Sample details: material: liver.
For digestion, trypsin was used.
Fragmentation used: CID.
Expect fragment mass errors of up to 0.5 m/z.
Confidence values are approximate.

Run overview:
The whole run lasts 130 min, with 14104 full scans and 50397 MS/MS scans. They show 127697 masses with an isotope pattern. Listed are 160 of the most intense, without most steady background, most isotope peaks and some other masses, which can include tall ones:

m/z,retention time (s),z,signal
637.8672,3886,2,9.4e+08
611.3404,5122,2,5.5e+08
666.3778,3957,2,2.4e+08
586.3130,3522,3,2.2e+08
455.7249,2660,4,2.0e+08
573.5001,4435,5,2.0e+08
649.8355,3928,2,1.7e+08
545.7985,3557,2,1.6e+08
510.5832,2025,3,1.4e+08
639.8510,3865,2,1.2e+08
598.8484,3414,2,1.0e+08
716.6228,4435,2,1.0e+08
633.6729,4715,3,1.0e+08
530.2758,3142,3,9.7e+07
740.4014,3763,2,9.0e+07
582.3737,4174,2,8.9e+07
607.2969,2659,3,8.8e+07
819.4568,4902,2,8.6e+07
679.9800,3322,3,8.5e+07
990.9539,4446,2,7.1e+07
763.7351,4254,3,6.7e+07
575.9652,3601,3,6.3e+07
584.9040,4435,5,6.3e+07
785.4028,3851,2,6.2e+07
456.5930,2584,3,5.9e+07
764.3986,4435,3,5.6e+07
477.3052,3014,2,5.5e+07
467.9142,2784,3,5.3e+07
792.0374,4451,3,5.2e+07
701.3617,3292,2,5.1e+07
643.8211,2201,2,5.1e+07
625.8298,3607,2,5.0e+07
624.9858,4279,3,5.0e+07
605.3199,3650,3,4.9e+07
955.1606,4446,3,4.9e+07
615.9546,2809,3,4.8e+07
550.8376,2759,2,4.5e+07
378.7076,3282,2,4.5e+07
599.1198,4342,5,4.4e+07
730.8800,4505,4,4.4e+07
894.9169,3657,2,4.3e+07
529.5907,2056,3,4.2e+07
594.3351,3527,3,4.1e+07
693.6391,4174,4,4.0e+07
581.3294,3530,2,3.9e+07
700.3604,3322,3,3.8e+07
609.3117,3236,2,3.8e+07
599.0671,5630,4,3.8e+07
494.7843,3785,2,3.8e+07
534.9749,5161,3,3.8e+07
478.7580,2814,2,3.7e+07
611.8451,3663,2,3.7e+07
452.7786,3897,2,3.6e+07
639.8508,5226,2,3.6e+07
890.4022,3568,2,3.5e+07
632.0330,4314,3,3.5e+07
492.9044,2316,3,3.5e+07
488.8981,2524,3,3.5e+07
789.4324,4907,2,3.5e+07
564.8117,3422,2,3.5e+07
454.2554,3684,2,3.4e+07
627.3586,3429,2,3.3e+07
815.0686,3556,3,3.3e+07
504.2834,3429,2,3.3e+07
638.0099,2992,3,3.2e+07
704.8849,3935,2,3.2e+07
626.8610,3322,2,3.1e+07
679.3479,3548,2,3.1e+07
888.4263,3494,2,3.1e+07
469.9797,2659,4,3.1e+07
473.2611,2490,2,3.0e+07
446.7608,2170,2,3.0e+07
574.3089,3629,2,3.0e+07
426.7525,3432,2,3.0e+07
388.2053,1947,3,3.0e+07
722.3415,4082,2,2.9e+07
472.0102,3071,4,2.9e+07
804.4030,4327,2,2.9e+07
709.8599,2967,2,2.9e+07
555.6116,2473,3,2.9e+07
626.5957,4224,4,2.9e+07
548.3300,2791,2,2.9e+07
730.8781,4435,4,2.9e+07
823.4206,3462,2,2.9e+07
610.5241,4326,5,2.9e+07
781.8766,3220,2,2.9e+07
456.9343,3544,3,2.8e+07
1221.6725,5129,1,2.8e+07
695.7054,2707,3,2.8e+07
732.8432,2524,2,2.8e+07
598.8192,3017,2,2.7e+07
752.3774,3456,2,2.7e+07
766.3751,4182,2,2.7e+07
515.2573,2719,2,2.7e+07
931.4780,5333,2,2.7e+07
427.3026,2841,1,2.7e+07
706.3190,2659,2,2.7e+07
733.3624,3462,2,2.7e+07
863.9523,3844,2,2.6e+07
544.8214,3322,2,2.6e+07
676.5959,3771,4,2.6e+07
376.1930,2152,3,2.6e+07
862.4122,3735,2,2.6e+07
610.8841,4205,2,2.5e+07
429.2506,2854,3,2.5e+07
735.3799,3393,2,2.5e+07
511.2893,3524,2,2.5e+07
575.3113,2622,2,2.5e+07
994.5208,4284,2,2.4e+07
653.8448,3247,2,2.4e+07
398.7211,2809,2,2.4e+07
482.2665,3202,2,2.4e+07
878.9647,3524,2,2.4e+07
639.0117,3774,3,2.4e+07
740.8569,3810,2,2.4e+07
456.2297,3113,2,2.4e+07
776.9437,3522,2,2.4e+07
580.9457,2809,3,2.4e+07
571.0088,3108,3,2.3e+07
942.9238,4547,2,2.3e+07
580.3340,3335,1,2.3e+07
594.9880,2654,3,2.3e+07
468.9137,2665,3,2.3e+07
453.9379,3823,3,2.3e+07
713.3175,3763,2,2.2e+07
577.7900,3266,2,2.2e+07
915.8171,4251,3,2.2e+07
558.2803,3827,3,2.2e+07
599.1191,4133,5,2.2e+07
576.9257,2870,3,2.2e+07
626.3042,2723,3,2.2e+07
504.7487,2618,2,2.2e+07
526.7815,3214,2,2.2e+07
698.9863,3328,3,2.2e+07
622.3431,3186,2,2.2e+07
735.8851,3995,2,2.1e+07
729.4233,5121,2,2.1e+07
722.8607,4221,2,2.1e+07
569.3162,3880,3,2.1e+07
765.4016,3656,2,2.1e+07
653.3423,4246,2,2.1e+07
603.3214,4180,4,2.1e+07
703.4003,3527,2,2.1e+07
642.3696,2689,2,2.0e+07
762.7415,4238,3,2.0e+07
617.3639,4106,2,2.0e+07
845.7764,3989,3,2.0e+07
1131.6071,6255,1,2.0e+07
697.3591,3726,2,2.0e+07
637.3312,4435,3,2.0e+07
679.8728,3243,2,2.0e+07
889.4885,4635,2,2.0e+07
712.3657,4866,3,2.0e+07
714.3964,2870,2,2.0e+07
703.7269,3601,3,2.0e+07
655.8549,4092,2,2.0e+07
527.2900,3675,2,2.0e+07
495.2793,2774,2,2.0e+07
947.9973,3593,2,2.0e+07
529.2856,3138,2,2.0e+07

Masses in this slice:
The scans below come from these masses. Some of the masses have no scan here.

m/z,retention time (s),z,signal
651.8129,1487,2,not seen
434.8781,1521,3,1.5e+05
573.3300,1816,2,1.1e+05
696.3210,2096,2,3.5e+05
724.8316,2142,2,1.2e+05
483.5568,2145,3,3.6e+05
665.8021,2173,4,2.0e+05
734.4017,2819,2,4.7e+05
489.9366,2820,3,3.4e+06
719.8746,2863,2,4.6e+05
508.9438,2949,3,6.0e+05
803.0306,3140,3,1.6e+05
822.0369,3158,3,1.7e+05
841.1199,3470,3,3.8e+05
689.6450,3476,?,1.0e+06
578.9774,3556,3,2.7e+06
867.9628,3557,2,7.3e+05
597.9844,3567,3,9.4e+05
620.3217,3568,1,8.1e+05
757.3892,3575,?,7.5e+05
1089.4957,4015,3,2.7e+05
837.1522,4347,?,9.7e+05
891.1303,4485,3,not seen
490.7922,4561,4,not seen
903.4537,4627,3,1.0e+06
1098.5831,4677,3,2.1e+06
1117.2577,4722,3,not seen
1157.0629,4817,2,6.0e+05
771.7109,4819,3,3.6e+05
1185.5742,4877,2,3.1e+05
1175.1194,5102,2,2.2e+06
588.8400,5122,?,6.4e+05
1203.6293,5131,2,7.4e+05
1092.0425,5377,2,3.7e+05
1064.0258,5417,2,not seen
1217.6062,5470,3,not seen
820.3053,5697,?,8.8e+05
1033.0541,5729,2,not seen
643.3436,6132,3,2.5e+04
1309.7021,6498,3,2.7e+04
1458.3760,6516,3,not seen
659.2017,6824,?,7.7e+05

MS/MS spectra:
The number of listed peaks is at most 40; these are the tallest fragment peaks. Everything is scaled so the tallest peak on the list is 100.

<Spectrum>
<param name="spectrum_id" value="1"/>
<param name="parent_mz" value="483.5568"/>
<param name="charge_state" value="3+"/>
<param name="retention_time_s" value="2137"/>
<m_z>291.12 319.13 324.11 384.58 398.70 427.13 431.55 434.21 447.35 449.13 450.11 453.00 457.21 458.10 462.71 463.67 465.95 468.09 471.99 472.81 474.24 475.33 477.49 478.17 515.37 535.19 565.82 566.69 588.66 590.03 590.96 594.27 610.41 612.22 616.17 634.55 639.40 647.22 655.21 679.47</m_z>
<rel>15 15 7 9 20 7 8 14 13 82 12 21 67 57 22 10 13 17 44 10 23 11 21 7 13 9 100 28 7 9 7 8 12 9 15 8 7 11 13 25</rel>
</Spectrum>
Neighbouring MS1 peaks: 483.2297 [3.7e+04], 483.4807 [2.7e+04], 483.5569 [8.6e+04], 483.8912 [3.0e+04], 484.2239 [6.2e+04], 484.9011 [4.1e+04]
Peaks accounted for:
y9(2+) 515.37
y10(2+) +T 565.82
y11(2+) +F 639.40
b2 +(cam)-NF 319.13
b4 +TD 535.19
b5-H2O 616.17
a2 or y5(2+) 291.12
Peptide candidates:
#1 (cam)-NFTDVHPDYGAR (leaning)

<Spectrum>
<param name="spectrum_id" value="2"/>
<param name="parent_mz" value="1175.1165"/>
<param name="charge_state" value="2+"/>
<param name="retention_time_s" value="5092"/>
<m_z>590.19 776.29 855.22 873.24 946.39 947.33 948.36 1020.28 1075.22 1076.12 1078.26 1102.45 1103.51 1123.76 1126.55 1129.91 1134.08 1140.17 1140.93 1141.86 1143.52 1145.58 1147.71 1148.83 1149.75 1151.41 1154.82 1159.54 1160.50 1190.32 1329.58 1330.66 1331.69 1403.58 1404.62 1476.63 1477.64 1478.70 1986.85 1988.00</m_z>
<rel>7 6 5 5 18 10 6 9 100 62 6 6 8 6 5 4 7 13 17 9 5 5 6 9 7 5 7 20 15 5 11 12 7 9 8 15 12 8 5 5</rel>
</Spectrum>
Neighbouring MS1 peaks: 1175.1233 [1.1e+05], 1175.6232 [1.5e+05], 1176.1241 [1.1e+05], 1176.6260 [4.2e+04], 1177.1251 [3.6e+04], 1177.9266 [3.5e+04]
Peaks accounted for:
y5 590.19
y7 +SV 776.29
y9 +GL 946.39
y11 +GV 1102.45
y12 +G 1159.54
y14 +GL 1329.58
y15 +F 1476.63
y22(2+) 1075.22
b9 873.24
b10 +F 1020.28
b12 +GL 1190.32
b15 +GGV 1403.58
b9-H2O 855.22
y9 13C 947.33
y12 13C 1160.50
b15 13C 1404.62
y15 13C 1477.64
Peptide candidates:
#1 VTPGSTC(cam)AVFGLGGVGLSVIIGC(cam)K (fairly confident)

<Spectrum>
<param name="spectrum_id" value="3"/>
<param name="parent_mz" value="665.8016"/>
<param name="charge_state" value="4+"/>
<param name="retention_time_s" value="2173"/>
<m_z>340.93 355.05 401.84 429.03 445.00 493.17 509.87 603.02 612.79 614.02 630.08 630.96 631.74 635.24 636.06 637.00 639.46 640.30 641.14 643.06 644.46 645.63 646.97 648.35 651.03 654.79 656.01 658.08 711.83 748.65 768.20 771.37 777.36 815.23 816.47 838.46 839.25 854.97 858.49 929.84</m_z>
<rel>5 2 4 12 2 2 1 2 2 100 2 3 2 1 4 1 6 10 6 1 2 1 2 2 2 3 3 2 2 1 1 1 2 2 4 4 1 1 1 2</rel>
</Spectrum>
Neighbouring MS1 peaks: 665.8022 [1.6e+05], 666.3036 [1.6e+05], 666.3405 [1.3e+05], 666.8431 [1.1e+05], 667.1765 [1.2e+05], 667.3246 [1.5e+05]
Peaks accounted for:
y7(2+) 401.84
y11(2+) 639.46
y15(2+) 838.46
b10(2+) 636.06
b15(2+) 929.84
Peptide candidates:
#1 (cam)-VNKEC(cam)C(cam)HGDLLEC(cam)ADDRAELAK (doubtful)
#2 VNKEC(cam)C(cam)H(cam)GDLLEC(cam)ADDRAELAK (doubtful)

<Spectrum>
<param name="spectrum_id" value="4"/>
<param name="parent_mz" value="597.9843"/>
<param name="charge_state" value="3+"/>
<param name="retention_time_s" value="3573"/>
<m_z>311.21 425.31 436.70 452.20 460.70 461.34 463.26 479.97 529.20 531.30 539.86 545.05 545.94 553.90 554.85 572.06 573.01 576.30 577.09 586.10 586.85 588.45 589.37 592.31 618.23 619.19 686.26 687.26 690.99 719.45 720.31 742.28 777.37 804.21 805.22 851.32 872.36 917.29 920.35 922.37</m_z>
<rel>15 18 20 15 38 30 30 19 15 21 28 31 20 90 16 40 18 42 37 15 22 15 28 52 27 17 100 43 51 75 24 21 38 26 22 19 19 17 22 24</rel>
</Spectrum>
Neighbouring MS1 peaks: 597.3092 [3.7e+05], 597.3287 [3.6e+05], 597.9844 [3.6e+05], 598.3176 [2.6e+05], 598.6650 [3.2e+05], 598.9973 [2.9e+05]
Peaks accounted for:
y5 589.37
y6 +P 686.26
y7 +W 872.36
y7(2+) 436.70
y9(2+) +NA 529.20
y10(2+) +L 586.10
b8(2+) 425.31
b9 +A 920.35
b9(2+) 460.70
b10(2+) +W 553.90
prec-H2O(3+) 592.31
y6 13C 687.26
Peptide candidates:
#1 (cam)-GHIASVLNAWPEDVVK (tentative)
#2 GH(cam)IASVLNAWPEDVVK (doubtful)

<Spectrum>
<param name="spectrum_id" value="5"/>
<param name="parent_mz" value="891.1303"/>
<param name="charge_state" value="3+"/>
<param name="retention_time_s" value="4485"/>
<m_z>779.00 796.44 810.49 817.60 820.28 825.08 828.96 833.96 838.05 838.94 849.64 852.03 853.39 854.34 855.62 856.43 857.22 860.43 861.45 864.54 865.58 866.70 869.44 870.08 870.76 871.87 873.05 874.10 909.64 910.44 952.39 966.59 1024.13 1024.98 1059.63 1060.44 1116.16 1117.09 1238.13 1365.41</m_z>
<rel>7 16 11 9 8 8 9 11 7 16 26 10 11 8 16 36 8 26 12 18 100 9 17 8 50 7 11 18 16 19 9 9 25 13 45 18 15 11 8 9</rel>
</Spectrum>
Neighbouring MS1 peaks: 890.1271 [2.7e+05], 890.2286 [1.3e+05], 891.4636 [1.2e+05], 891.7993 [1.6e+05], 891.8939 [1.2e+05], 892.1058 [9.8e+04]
Peaks accounted for:
y13(2+) 796.44
y14(2+) +Q 860.43
y15(2+) +V 910.44
y16(2+) +I 966.59
y17(2+) +D 1024.13
y18(2+) +A 1059.63
y19(2+) +L 1116.16
b8 853.39
b9 +V 952.39
Peptide candidates:
#1 VVELLADIVQNSSLED(cam)SQIEKER (doubtful)
#2 VVELLADIVQNSSLE(cam)DSQIEKER (doubtful)
#3 VVELLADIVQNSSLEDSQIE(cam)KER (doubtful)
#4 VVELLADIVQNSSLEDSQIEKE(cam)R (doubtful)

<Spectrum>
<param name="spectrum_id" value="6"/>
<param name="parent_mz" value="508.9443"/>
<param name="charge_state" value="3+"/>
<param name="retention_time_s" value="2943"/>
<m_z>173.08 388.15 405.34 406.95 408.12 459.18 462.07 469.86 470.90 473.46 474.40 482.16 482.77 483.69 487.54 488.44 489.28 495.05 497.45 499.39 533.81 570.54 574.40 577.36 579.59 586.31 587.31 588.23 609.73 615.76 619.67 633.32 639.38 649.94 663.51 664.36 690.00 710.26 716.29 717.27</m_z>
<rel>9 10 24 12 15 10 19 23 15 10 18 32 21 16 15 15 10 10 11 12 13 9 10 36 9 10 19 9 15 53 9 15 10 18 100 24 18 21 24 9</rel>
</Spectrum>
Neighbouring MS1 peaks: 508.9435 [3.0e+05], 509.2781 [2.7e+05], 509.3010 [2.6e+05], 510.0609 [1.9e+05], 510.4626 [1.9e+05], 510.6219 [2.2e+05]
Peaks accounted for:
y4 388.15
y5 +A 459.18
y6 +Q 587.31
y7 +E 716.29
y8(2+) +V 408.12
y9(2+) +F 482.16
y12(2+) +LPG 615.76
b6 710.26
b7(2+) +V 405.34
b8(2+) +E 469.86
b9(2+) +Q 533.81
b12(2+) +AGA 633.32
b13(2+) +L 690.00
y6 13C 588.23
y7 13C 717.27
Peptide candidates:
#1 (cam)-THLPGFVEQAGALK (leaning)
#2 TH(cam)LPGFVEQAGALK (doubtful)

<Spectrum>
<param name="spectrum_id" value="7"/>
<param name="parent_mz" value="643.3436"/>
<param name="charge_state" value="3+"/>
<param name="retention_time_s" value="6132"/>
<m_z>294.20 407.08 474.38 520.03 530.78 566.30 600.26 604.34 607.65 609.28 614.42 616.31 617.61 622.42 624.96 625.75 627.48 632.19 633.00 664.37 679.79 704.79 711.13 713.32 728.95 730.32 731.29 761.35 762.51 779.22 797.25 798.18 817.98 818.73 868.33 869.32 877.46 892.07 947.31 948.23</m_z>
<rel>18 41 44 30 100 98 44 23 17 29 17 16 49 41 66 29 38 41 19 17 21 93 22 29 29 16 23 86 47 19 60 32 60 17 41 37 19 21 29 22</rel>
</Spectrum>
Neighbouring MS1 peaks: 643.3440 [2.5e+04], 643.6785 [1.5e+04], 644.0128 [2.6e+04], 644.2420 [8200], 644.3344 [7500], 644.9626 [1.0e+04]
Peaks accounted for:
y3 +LFK 407.08
y4 +I 520.03
y6 +NY 797.25
y7 +A 868.33
y10(2+) +FAL 600.26
b8 947.31
b8(2+) 474.38
b9(2+) +L 530.78
b10(2+) +A 566.30
b12(2+) +NY 704.79
b13(2+) +I 761.35
b14(2+) +L 817.98
y6-H2O 779.22
b6-H2O 711.13
y6 13C 798.18
b8 13C 948.23
Peptide candidates:
#1 (cam)-LDQDTVFALANYILFK (doubtful)
#2 LDQD(cam)TVFALANYILFK (doubtful)
#3 LD(cam)QDTVFALANYILFK (doubtful)

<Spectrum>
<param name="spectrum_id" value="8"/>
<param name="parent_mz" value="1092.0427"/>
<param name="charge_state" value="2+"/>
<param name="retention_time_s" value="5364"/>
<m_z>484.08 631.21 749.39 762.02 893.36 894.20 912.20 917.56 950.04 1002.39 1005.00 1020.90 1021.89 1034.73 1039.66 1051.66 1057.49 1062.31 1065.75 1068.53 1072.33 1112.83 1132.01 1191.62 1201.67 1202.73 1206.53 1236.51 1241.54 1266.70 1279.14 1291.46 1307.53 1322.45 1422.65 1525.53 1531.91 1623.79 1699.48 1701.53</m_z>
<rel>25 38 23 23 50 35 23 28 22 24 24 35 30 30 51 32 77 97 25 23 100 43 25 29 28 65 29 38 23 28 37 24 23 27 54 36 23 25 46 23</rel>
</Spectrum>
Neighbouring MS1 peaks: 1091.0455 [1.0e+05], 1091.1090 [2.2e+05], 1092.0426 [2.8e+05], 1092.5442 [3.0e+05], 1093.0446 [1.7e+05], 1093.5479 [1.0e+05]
Peaks accounted for:
y4 484.08
y5 +F 631.21
y7 +DF 893.36
y13 1422.65
b11 1191.62
b15 1699.48
y7 13C 894.20
Peptide candidates:
#1 (cam)-DFVENVTSGNAVDFFPVLR (doubtful)

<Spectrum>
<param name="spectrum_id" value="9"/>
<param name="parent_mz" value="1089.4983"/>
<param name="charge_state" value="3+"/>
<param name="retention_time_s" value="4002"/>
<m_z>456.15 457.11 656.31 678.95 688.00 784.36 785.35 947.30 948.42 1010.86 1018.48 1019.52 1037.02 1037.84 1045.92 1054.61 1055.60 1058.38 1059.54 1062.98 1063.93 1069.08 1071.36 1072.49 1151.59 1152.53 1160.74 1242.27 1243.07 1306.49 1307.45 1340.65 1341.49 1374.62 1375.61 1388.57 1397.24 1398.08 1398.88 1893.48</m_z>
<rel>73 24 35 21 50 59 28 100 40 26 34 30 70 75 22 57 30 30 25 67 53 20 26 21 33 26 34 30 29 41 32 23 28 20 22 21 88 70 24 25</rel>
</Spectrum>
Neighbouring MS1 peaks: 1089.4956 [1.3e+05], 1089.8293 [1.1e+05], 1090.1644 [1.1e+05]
Peaks accounted for:
y4 456.15
y6 +SI 656.31
y8 +GA 784.36
y10 +AY 1018.48
y14 1374.62
y14(2+) 688.00
b18(2+) 1045.92
b21(2+) +GTA 1160.74
b22(2+) +Y 1242.27
b24(2+) +GA 1306.49
b18-H2O(2+) 1037.02
b21-H2O(2+) 1151.59
b25-H2O(2+) 1340.65
b26-H2O(2+) 1397.24
y9 or b16(2+) 947.30
y4 13C 457.11
y8 13C 785.35
Peptide candidates:
#1 (cam)-LC(cam)DSEAHVC(cam)FEGLDSDPTGTAYGASIPLAR (doubtful)
#2 LC(cam)DSEAHVC(cam)FEGLDSD(cam)PTGTAYGASIPLAR (doubtful)
#3 LC(cam)DSEAHVC(cam)FEGLD(cam)SDPTGTAYGASIPLAR (doubtful)

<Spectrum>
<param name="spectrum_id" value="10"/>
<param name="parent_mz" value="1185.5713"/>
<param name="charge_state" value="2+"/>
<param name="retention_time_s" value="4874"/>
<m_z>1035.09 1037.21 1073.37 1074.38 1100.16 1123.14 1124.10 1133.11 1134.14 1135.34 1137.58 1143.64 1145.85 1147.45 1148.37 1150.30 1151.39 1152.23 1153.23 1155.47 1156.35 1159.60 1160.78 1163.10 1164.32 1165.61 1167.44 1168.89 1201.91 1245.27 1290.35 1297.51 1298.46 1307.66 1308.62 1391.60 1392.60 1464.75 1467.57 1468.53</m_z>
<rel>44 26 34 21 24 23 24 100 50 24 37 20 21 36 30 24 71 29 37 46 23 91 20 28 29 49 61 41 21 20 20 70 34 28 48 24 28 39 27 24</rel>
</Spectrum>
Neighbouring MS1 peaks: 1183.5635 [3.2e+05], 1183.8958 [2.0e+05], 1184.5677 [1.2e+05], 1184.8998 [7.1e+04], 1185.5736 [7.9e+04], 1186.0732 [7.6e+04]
Peaks accounted for:
y12 1297.51
y14 +GI 1467.57
y20(2+) 1035.09
b10 1073.37
b12 +GD 1245.27
b13 +F 1392.60
b10 13C 1074.38
y12 13C 1298.46
y14 13C 1468.53
Peptide candidates:
#1 (cam)-IMSAGQEEGIGDFGTYALNALR (doubtful)

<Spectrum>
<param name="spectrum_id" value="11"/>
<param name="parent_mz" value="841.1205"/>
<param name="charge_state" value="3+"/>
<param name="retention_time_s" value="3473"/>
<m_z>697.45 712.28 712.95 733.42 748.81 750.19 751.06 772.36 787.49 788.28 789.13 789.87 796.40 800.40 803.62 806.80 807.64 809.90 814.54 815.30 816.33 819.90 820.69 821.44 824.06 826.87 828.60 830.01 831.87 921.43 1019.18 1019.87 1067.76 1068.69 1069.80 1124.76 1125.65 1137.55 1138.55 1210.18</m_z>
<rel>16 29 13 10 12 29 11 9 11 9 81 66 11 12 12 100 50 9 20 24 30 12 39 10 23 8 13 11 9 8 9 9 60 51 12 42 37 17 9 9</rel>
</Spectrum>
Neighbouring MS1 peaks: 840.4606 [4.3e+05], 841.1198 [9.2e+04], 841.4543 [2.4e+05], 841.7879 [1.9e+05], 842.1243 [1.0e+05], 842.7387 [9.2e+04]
Peaks accounted for: none made
Peptide candidates: no confident match

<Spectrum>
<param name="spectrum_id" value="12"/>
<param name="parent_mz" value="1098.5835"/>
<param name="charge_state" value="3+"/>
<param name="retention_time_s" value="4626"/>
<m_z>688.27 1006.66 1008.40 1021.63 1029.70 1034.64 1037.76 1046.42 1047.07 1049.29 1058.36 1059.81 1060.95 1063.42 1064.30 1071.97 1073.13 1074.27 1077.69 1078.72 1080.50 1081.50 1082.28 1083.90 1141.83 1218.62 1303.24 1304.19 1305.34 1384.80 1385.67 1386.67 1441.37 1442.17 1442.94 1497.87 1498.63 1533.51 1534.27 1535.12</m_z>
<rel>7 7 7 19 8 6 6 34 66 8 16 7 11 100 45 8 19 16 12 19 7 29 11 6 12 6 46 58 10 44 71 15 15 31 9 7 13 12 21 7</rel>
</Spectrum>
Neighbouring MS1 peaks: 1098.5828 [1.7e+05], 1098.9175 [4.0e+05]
Peaks accounted for:
y18(2+) 1006.66
y19(2+) +L 1063.42
y24(2+) 1303.24
y25(2+) +Y 1384.80
y26(2+) +I 1441.37
y28(2+) +AL 1533.51
b6 688.27
b10-NH3 1080.50
Peptide candidates:
#1 VQALIYPALQALDTNVPSQQEGSHFPVLTR at M+1 (tentative)

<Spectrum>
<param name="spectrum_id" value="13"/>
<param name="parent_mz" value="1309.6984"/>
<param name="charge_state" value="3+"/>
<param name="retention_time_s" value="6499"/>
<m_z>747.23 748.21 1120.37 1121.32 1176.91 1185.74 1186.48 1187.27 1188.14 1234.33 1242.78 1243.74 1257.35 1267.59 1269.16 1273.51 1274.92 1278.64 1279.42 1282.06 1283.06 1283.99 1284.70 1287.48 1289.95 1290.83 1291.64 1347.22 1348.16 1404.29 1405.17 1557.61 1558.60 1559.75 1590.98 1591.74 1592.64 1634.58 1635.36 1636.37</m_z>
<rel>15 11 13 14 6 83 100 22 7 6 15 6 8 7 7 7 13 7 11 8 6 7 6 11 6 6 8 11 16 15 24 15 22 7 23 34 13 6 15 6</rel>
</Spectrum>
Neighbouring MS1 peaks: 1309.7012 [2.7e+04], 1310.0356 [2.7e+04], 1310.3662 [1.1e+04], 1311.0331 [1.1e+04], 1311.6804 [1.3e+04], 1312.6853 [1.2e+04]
Peaks accounted for:
y7 748.21
y23(2+) 1185.74
y26(2+) +PII 1347.22
y27(2+) +N 1404.29
y30(2+) +PYI 1590.98
b7 747.23
b10 +PYI 1120.37
b11 +N 1234.33
b14 +PII 1557.61
Peptide candidates:
#1 (ac)-ALFSAQSPYINPIIPFTGPIQGGLQEGLQVTLQGTTK (tentative)

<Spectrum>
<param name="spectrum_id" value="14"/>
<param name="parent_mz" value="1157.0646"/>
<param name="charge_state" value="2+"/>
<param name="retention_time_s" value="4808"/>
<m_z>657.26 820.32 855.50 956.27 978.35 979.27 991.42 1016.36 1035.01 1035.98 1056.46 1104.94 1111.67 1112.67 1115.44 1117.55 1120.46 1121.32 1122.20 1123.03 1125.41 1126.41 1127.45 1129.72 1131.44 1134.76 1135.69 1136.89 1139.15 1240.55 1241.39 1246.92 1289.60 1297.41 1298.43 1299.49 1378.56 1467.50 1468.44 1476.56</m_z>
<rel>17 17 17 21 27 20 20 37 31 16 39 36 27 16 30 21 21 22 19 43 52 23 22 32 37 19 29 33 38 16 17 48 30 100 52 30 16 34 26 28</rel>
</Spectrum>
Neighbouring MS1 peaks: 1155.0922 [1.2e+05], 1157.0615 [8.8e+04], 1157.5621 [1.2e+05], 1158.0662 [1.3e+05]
Peaks accounted for:
y6 657.26
y7 +Y 820.32
y9 +GT 978.35
y10 +F 1125.41
y11 +D 1240.55
y12 +G 1297.41
y14 +GI 1467.50
y18(2+) 956.27
y19(2+) +A 991.42
y20(2+) +S 1035.01
b10 1016.36
b15-NH3 1476.56
y9 13C 979.27
y10 13C 1126.41
y12 13C 1298.43
y14 13C 1468.44
Peptide candidates:
#1 IMSAGQEEGIGDFGTYALNALR (fairly confident)

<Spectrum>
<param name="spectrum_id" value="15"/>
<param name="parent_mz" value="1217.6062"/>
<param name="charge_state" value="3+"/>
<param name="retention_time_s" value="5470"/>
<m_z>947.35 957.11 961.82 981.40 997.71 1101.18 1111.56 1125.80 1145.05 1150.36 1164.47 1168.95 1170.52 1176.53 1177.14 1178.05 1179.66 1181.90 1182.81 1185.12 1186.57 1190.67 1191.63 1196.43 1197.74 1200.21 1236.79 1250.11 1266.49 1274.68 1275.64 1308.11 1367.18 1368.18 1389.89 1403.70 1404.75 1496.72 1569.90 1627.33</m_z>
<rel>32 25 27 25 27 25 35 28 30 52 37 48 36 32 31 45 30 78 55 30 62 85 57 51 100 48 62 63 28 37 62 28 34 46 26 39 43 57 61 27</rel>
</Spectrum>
Peaks accounted for:
y17(2+) 947.35
y25(2+) 1368.18
y26(2+) +A 1403.70
y28(2+) +DA 1496.72
b21-H2O(2+) 1101.18
y23-H2O(2+) or y23-NH3(2+) 1266.49
Peptide candidates:
#1 VAEVLFDAADANAIEEVNLAYEN(deam)VKEVDGLDVSK (doubtful)
#2 VAEVLFDAADANAIEEVN(deam)LAYENVKEVDGLDVSK (doubtful)
#3 VAEVLFDAADAN(deam)AIEEVNLAYENVKEVDGLDVSK (doubtful)

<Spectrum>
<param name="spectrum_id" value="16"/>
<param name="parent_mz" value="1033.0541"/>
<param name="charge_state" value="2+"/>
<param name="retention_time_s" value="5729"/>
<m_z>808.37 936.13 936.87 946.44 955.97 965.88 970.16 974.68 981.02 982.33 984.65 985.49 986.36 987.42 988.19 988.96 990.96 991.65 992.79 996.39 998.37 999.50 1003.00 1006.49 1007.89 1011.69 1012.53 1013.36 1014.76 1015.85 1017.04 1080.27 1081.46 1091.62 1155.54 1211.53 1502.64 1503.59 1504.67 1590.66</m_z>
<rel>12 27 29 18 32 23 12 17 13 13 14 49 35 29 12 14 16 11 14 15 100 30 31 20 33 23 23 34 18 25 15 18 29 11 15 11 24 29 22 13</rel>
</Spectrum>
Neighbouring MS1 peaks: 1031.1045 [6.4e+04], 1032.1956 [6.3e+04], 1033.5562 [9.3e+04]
Peaks accounted for:
y8 985.49
y10 +GI 1155.54
y13 +PSY 1502.64
b10 1080.27
y9-NH3 1081.46
y8 13C 986.36
Peptide candidates:
#1 ALQYSPSYGIPELLSWLK (tentative)

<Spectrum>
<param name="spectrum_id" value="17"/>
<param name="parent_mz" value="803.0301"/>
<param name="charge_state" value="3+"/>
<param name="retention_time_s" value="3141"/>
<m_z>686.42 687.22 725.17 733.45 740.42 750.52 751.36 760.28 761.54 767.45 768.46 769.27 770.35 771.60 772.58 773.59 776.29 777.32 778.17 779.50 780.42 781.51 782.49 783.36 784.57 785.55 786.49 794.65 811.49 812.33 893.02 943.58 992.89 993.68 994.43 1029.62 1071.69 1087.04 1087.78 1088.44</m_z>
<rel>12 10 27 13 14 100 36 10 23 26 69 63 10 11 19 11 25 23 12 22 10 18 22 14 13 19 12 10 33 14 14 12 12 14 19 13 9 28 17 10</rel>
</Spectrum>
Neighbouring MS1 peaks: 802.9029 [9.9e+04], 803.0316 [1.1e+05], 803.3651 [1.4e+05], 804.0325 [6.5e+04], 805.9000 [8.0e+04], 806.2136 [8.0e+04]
Peaks accounted for:
y6 779.50
y11(2+) 686.42
y12(2+) +E 750.52
y14(2+) +HF 893.02
y15(2+) +T 943.58
y17(2+) +AT 1029.62
y18(2+) +D 1087.04
b7 760.28
b17(2+) 992.89
y6 13C 780.42
Peptide candidates:
#1 AYDATTHFETTC(cam)DDIKDIYK (confident)

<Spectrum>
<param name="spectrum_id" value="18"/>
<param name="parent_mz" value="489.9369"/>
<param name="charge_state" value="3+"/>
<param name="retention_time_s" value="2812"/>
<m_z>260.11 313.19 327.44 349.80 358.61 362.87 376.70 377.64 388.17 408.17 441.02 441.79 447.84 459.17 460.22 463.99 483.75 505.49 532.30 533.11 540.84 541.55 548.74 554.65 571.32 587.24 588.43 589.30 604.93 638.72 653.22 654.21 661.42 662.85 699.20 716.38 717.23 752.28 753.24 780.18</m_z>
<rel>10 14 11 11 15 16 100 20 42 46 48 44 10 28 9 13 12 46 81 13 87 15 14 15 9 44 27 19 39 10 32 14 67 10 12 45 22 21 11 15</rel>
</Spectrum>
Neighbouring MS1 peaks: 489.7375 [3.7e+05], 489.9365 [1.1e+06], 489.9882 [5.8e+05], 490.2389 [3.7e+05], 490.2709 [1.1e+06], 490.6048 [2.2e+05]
Peaks accounted for:
y2 +LK 260.11
y4 +GA 388.17
y5 +A 459.17
y6 +Q 587.24
y7 +E 716.38
y7(2+) 358.61
y8(2+) +V 408.17
b6 653.22
b7 +V 752.28
b7(2+) 376.70
b8(2+) +E 441.02
b9(2+) +Q 505.49
b10(2+) +A 540.84
b12(2+) +GA 604.93
b13(2+) +L 661.42
y5 13C 460.22
b6 13C 654.21
y7 13C 717.23
b7 13C 753.24
Peptide candidates:
#1 THLPGFVEQAGALK (confident)

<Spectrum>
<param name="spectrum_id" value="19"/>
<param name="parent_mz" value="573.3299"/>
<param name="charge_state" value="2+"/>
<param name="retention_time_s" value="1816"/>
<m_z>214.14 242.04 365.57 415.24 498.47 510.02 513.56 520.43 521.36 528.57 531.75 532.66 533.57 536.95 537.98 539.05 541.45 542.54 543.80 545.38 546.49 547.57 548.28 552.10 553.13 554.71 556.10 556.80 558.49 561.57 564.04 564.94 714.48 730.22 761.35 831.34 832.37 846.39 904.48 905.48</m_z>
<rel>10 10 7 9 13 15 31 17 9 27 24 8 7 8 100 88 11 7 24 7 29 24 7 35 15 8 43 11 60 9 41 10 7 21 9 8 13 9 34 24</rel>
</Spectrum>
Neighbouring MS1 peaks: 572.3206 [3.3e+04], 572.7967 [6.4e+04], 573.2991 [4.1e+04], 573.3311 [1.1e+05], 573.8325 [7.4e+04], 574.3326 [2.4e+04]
Peaks accounted for: none made
Peptide candidates: no reliable match

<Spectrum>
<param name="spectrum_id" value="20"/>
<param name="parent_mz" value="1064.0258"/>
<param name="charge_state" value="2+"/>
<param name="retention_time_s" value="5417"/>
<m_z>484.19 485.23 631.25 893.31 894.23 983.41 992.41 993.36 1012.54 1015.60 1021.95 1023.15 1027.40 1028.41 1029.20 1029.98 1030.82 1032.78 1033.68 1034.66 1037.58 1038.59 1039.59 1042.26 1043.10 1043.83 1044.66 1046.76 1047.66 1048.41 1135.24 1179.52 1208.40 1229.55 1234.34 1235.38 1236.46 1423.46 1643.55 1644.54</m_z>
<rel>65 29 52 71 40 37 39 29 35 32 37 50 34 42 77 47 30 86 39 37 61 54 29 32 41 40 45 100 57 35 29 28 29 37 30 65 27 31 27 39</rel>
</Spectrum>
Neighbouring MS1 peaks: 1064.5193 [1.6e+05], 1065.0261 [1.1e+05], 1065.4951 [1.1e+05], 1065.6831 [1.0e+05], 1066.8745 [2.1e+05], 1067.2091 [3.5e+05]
Peaks accounted for:
y4 484.19
y5 +F 631.25
y7 +DF 893.31
y8 +V 992.41
y11 +GN(deam)A 1235.38
y13 +TS 1423.46
b11 1135.24
b12 +V 1234.34
b15 +DFF 1643.55
y4 13C 485.23
y7 13C 894.23
y8 13C 993.36
y11 13C 1236.46
Peptide candidates:
#1 DFVENVTSGN(deam)AVDFFPVLR (leaning)

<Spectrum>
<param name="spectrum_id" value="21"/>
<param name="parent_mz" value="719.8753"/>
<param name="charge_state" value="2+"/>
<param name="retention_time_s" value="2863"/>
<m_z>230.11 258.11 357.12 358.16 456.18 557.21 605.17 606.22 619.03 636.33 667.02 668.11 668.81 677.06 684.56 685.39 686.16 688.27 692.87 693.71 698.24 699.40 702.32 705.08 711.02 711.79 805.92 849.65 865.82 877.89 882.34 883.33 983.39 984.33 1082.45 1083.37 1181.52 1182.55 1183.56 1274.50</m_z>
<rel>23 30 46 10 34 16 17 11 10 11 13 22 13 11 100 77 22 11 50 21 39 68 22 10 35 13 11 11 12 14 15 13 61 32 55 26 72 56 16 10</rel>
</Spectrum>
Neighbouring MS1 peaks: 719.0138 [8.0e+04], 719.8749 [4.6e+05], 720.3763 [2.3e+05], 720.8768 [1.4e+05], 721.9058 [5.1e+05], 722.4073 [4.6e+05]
Peaks accounted for:
y5 605.17
y7 +NY 882.34
y8 +T 983.39
y9 +V 1082.45
y10 +V 1181.52
b2 +(cam)-SI 258.11
b3 +V 357.12
b4 +V 456.18
b5 +T 557.21
b11-H2O 1274.50
a2 230.11
prec-H2O(2+) 711.02
b3 13C 358.16
y8 13C 984.33
y9 13C 1083.37
y10 13C 1182.55
Peptide candidates:
#1 (cam)-SIVVTNYEESIK (doubtful)

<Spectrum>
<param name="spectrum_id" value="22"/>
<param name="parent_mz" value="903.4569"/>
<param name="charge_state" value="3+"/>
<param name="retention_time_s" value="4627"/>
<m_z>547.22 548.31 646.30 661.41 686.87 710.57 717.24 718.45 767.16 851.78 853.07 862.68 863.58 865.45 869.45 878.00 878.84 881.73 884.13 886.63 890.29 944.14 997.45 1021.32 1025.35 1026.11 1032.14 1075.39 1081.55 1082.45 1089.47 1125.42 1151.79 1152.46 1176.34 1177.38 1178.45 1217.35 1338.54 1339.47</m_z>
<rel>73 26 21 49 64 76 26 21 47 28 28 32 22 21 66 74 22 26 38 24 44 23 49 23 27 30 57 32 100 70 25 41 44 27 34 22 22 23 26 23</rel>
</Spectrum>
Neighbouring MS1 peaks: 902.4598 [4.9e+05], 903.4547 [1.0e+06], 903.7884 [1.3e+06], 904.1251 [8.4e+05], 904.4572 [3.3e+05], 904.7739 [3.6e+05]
Peaks accounted for:
y5 547.22
y6 +V 646.30
y7 +A 717.24
y10 +DQE 1089.47
y11 +S 1176.34
b11(2+) 710.57
b12(2+) +I 767.16
b17(2+) 1032.14
b18(2+) +V 1081.55
b19(2+) +S 1125.42
b21(2+) +AL 1217.35
y5 13C 548.31
y11 13C 1177.38
Peptide candidates:
#1 (cam)-LFYEHPIFSEVISDQEAVSALEK (doubtful)

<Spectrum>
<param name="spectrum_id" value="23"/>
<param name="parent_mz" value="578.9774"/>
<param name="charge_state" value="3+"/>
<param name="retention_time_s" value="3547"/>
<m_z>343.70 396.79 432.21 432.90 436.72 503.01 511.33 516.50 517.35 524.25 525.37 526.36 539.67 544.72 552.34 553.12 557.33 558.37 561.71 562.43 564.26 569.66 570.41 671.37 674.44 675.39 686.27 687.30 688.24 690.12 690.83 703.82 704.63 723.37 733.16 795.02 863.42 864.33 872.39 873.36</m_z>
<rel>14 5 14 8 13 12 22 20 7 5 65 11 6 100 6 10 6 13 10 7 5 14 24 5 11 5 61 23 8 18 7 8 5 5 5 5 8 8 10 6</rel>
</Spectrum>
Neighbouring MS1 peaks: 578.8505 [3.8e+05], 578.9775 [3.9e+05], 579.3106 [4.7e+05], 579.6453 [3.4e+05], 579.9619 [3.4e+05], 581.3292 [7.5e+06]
Peaks accounted for:
y6 686.27
y6(2+) 343.70
y7 +W 872.39
y7(2+) 436.72
b8(2+) 396.79
b9 +A 863.42
b9(2+) 432.21
b10(2+) +W 525.37
b15(2+) 795.02
b10-H2O(2+) 516.50
y6 13C 687.30
y7 13C 873.36
Peptide candidates:
#1 GHIASVLNAWPEDVVK (fairly confident)

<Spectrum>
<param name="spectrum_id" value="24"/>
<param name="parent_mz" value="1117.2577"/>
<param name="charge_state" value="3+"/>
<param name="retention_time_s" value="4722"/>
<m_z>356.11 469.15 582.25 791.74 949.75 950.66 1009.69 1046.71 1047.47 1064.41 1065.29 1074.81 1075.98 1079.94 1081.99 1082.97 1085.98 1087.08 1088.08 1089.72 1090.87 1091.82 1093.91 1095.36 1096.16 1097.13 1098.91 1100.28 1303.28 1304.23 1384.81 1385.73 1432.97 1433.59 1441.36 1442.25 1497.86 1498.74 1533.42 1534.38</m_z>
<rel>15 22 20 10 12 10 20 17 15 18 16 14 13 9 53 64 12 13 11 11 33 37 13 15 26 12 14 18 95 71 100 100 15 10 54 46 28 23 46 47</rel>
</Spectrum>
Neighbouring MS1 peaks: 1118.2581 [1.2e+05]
Peaks accounted for:
y14(2+) 791.74
y20(2+) 1098.91
y24(2+) 1303.28
y25(2+) +Y 1384.81
y26(2+) +I 1441.36
y27(2+) +L 1497.86
y28(2+) +A 1533.42
b3 +(cam)-VQA 356.11
b4 +L 469.15
b5 +I 582.25
y20-H2O(2+) 1089.72
Peptide candidates:
#1 (cam)-VQALIYPALQALDTNVPSQQEGSHFPVLTR (doubtful)

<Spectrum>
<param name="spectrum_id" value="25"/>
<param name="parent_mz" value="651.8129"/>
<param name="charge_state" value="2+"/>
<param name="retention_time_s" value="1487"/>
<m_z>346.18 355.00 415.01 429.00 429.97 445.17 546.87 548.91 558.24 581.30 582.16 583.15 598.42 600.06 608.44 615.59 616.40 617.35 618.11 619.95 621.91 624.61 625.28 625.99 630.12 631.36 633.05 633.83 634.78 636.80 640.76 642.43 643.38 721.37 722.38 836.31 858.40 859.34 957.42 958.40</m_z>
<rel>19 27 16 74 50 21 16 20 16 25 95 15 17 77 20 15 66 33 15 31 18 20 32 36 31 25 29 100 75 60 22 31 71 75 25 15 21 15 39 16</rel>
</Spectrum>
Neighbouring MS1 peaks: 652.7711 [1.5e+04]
Peaks accounted for:
y3 +GNR 346.18
y4 +V 445.17
y5 +L 558.24
y6 +Y 721.37
y7 +D 836.31
y10(2+) +H(cam)GQ 608.44
b5 582.16
b7 +YL 858.40
b8 +V 957.42
b5 13C 583.15
y6 13C 722.38
b8 13C 958.40
Peptide candidates:
#1 SH(cam)GQDYLVGNR (doubtful)
#2 (cam)-SHGQDYLVGNR (doubtful)

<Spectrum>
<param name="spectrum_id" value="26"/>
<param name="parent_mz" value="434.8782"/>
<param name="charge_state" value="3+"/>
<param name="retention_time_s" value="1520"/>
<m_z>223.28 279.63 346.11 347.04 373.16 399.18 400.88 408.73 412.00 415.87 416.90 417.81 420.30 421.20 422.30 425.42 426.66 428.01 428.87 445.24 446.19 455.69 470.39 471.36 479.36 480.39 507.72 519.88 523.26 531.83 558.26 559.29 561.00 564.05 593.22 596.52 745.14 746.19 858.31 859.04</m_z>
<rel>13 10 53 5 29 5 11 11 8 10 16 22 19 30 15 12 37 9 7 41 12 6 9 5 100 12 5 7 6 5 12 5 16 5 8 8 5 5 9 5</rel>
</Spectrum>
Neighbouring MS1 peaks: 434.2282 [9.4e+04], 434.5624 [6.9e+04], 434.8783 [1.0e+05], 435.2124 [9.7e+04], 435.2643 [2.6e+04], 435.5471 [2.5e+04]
Peaks accounted for:
y3 +GNR 346.11
y4 +V 445.24
y4(2+) 223.28
y5 +L 558.26
y5(2+) 279.63
b6 745.14
b6(2+) 373.16
b7 +L 858.31
b8(2+) +V 479.36
b9(2+) +G 507.72
b8-H2O(2+) 470.39
y4 13C 446.19
y5 13C 559.29
Peptide candidates:
#1 (cam)-SHGQDYLVGNR (doubtful)
#2 SH(cam)GQDYLVGNR (doubtful)

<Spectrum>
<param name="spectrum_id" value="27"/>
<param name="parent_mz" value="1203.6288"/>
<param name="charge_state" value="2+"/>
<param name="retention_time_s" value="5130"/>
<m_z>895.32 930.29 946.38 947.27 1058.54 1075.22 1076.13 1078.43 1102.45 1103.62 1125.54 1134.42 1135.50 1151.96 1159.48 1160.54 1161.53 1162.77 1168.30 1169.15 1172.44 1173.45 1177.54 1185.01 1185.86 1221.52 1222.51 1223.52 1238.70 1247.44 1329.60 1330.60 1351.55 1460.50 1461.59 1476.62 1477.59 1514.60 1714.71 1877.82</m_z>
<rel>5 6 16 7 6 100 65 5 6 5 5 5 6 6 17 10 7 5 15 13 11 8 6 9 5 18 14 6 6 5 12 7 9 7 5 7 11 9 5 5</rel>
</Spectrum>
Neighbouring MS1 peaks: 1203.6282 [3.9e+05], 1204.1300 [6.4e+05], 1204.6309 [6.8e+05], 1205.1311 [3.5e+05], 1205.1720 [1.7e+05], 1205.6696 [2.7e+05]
Peaks accounted for:
y9 946.38
y11 +GV 1102.45
y12 +G 1159.48
y14 +GL 1329.60
y15 +F 1476.62
y22(2+) 1075.22
y23(2+) +T 1125.54
b9 930.29
b11 +FG 1134.42
b12 +L 1247.44
b15 +GGV 1460.50
y9 13C 947.27
y12 13C 1160.54
y14 13C 1330.60
b15 13C 1461.59
Peptide candidates:
#1 (cam)-VTPGSTC(cam)AVFGLGGVGLSVIIGC(cam)K (tentative)

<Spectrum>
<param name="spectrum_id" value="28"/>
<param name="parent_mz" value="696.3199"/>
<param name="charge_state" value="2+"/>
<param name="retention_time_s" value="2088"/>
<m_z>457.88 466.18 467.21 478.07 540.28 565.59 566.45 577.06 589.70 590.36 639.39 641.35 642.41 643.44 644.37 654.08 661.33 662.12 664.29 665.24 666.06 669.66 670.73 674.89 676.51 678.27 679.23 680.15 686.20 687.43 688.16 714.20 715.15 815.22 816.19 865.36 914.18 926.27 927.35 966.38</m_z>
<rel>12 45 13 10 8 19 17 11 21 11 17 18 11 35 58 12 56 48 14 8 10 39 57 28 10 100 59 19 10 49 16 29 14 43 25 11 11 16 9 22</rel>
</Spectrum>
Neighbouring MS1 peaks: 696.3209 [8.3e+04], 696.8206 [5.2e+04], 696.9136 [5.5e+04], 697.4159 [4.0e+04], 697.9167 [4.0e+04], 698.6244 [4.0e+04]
Peaks accounted for:
y4 466.18
y6 +PD 678.27
y7 +H 815.22
y11(2+) 639.39
b4 478.07
b5 +V 577.06
b6 +H 714.20
b8 +PD 926.27
a6 686.20
prec-H2O(2+) 687.43
y4 13C 467.21
b6 13C 715.15
y7 13C 816.19
b8 13C 927.35
Peptide candidates:
#1 NFTDVHPDYGAR (confident)

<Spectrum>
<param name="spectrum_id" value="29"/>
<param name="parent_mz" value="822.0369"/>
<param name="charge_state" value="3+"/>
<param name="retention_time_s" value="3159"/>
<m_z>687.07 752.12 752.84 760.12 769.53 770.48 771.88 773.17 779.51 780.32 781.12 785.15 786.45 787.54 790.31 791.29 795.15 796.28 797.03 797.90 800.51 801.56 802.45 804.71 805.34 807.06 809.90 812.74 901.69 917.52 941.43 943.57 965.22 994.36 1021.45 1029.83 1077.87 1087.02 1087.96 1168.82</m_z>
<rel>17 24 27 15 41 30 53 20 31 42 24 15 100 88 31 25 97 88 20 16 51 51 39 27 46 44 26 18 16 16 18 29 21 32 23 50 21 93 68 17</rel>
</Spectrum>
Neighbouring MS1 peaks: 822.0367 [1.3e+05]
Peaks accounted for:
y6 779.51
y15(2+) 943.57
y16(2+) +T 994.36
y17(2+) +A 1029.83
y18(2+) +D 1087.02
y19(2+) +Y 1168.82
b17(2+) 1021.45
Peptide candidates:
#1 (cam)-AYDATTHFETTC(cam)DDIKDIYK (doubtful)

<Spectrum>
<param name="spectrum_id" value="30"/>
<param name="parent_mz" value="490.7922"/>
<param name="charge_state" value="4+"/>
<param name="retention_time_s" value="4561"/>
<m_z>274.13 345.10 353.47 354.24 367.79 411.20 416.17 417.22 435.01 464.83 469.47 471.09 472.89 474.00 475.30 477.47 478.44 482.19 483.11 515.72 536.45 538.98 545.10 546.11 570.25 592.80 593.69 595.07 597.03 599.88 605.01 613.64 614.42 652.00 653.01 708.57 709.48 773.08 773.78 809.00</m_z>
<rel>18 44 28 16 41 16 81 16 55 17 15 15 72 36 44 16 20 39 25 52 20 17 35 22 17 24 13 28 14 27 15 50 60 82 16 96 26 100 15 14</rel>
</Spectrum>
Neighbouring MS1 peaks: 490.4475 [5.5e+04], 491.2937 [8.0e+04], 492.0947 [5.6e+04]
Peaks accounted for:
y2 +VR 274.13
y3 +A 345.10
y4 +A 416.17
y5 +E 545.10
y11(2+) 613.64
y16(3+) 599.88
b6(2+) 367.79
b7(2+) +S 411.20
b11(2+) 652.00
b12(2+) +L 708.57
b12(3+) 472.89
b13(2+) +E 773.08
b13(3+) 515.72
y10(2+) or b5-NH3 570.25
y4 13C 417.22
Peptide candidates:
#1 YGRLPFSIRVLLEAAVR (confident)

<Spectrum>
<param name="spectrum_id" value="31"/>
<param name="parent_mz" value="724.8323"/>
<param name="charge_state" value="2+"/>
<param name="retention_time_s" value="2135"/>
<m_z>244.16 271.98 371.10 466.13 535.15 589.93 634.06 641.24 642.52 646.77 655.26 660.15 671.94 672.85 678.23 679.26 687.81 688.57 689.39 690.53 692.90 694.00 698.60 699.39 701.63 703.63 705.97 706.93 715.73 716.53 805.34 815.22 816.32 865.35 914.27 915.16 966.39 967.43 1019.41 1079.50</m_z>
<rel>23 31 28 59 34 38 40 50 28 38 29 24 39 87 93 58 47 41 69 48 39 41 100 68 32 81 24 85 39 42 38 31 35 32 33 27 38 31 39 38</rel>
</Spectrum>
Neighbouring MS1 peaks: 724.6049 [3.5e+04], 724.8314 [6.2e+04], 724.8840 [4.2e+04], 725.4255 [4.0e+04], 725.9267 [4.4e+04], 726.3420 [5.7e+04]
Peaks accounted for:
y4 466.13
y6 +PD 678.23
y7 +H 815.22
y8 +V 914.27
b4 535.15
b5 +V 634.06
y6-H2O 660.15
prec-H2O(2+) 715.73
Peptide candidates:
#1 (cam)-NFTDVHPDYGAR (doubtful)

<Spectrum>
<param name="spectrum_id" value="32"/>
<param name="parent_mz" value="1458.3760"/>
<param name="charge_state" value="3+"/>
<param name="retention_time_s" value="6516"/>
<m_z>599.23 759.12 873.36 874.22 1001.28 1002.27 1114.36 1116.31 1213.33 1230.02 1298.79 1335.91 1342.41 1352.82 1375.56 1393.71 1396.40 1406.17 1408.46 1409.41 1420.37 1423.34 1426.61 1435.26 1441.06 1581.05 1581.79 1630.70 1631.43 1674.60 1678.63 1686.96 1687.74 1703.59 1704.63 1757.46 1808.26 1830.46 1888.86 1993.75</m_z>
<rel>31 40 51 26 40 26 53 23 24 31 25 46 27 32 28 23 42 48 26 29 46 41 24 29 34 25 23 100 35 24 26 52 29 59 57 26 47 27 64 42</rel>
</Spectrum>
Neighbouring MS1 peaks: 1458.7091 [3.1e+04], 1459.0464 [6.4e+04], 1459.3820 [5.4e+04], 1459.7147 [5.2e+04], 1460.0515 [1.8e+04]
Peaks accounted for: none made
Peptide candidates: unknown

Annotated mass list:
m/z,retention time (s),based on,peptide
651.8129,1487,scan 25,SH(cam)GQDYLVGNR (only a guess)
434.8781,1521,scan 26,(cam)-SHGQDYLVGNR (only a guess)
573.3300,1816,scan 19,not assigned
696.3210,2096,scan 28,NFTDVHPDYGAR
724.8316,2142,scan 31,(cam)-NFTDVHPDYGAR (only a guess)
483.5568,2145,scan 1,(cam)-NFTDVHPDYGAR (uncertain)
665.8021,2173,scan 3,(cam)-VNKEC(cam)C(cam)HGDLLEC(cam)ADDRAELAK (only a guess)
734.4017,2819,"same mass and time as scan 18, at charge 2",THLPGFVEQAGALK
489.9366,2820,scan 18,THLPGFVEQAGALK
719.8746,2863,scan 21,(cam)-SIVVTNYEESIK (only a guess)
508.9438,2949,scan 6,(cam)-THLPGFVEQAGALK (uncertain)
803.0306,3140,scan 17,AYDATTHFETTC(cam)DDIKDIYK
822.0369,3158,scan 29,(cam)-AYDATTHFETTC(cam)DDIKDIYK (only a guess)
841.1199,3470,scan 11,not assigned
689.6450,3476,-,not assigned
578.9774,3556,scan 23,GHIASVLNAWPEDVVK
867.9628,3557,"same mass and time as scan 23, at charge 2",GHIASVLNAWPEDVVK
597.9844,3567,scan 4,(cam)-GHIASVLNAWPEDVVK (uncertain)
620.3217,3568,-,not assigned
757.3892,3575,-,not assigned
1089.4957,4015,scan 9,(cam)-LC(cam)DSEAHVC(cam)FEGLDSDPTGTAYGASIPLAR (only a guess)
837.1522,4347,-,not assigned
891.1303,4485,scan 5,VVELLADIVQNSSLED(cam)SQIEKER (only a guess)
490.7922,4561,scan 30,YGRLPFSIRVLLEAAVR
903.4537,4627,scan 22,(cam)-LFYEHPIFSEVISDQEAVSALEK (only a guess)
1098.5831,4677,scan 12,VQALIYPALQALDTNVPSQQEGSHFPVLTR at M+1 (uncertain)
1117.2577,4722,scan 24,(cam)-VQALIYPALQALDTNVPSQQEGSHFPVLTR (only a guess)
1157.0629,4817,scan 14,IMSAGQEEGIGDFGTYALNALR
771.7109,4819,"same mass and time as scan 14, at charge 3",IMSAGQEEGIGDFGTYALNALR
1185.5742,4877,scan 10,(cam)-IMSAGQEEGIGDFGTYALNALR (only a guess)
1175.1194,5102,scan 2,VTPGSTC(cam)AVFGLGGVGLSVIIGC(cam)K
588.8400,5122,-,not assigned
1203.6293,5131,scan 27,(cam)-VTPGSTC(cam)AVFGLGGVGLSVIIGC(cam)K (only a guess)
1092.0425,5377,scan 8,(cam)-DFVENVTSGNAVDFFPVLR (only a guess)
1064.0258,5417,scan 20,DFVENVTSGN(deam)AVDFFPVLR (uncertain)
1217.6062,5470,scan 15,VAEVLFDAADANAIEEVNLAYEN(deam)VKEVDGLDVSK (only a guess)
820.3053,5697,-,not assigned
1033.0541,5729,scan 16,ALQYSPSYGIPELLSWLK (uncertain)
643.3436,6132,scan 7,(cam)-LDQDTVFALANYILFK (only a guess)
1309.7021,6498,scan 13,(ac)-ALFSAQSPYINPIIPFTGPIQGGLQEGLQVTLQGTTK (uncertain)
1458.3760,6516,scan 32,not assigned
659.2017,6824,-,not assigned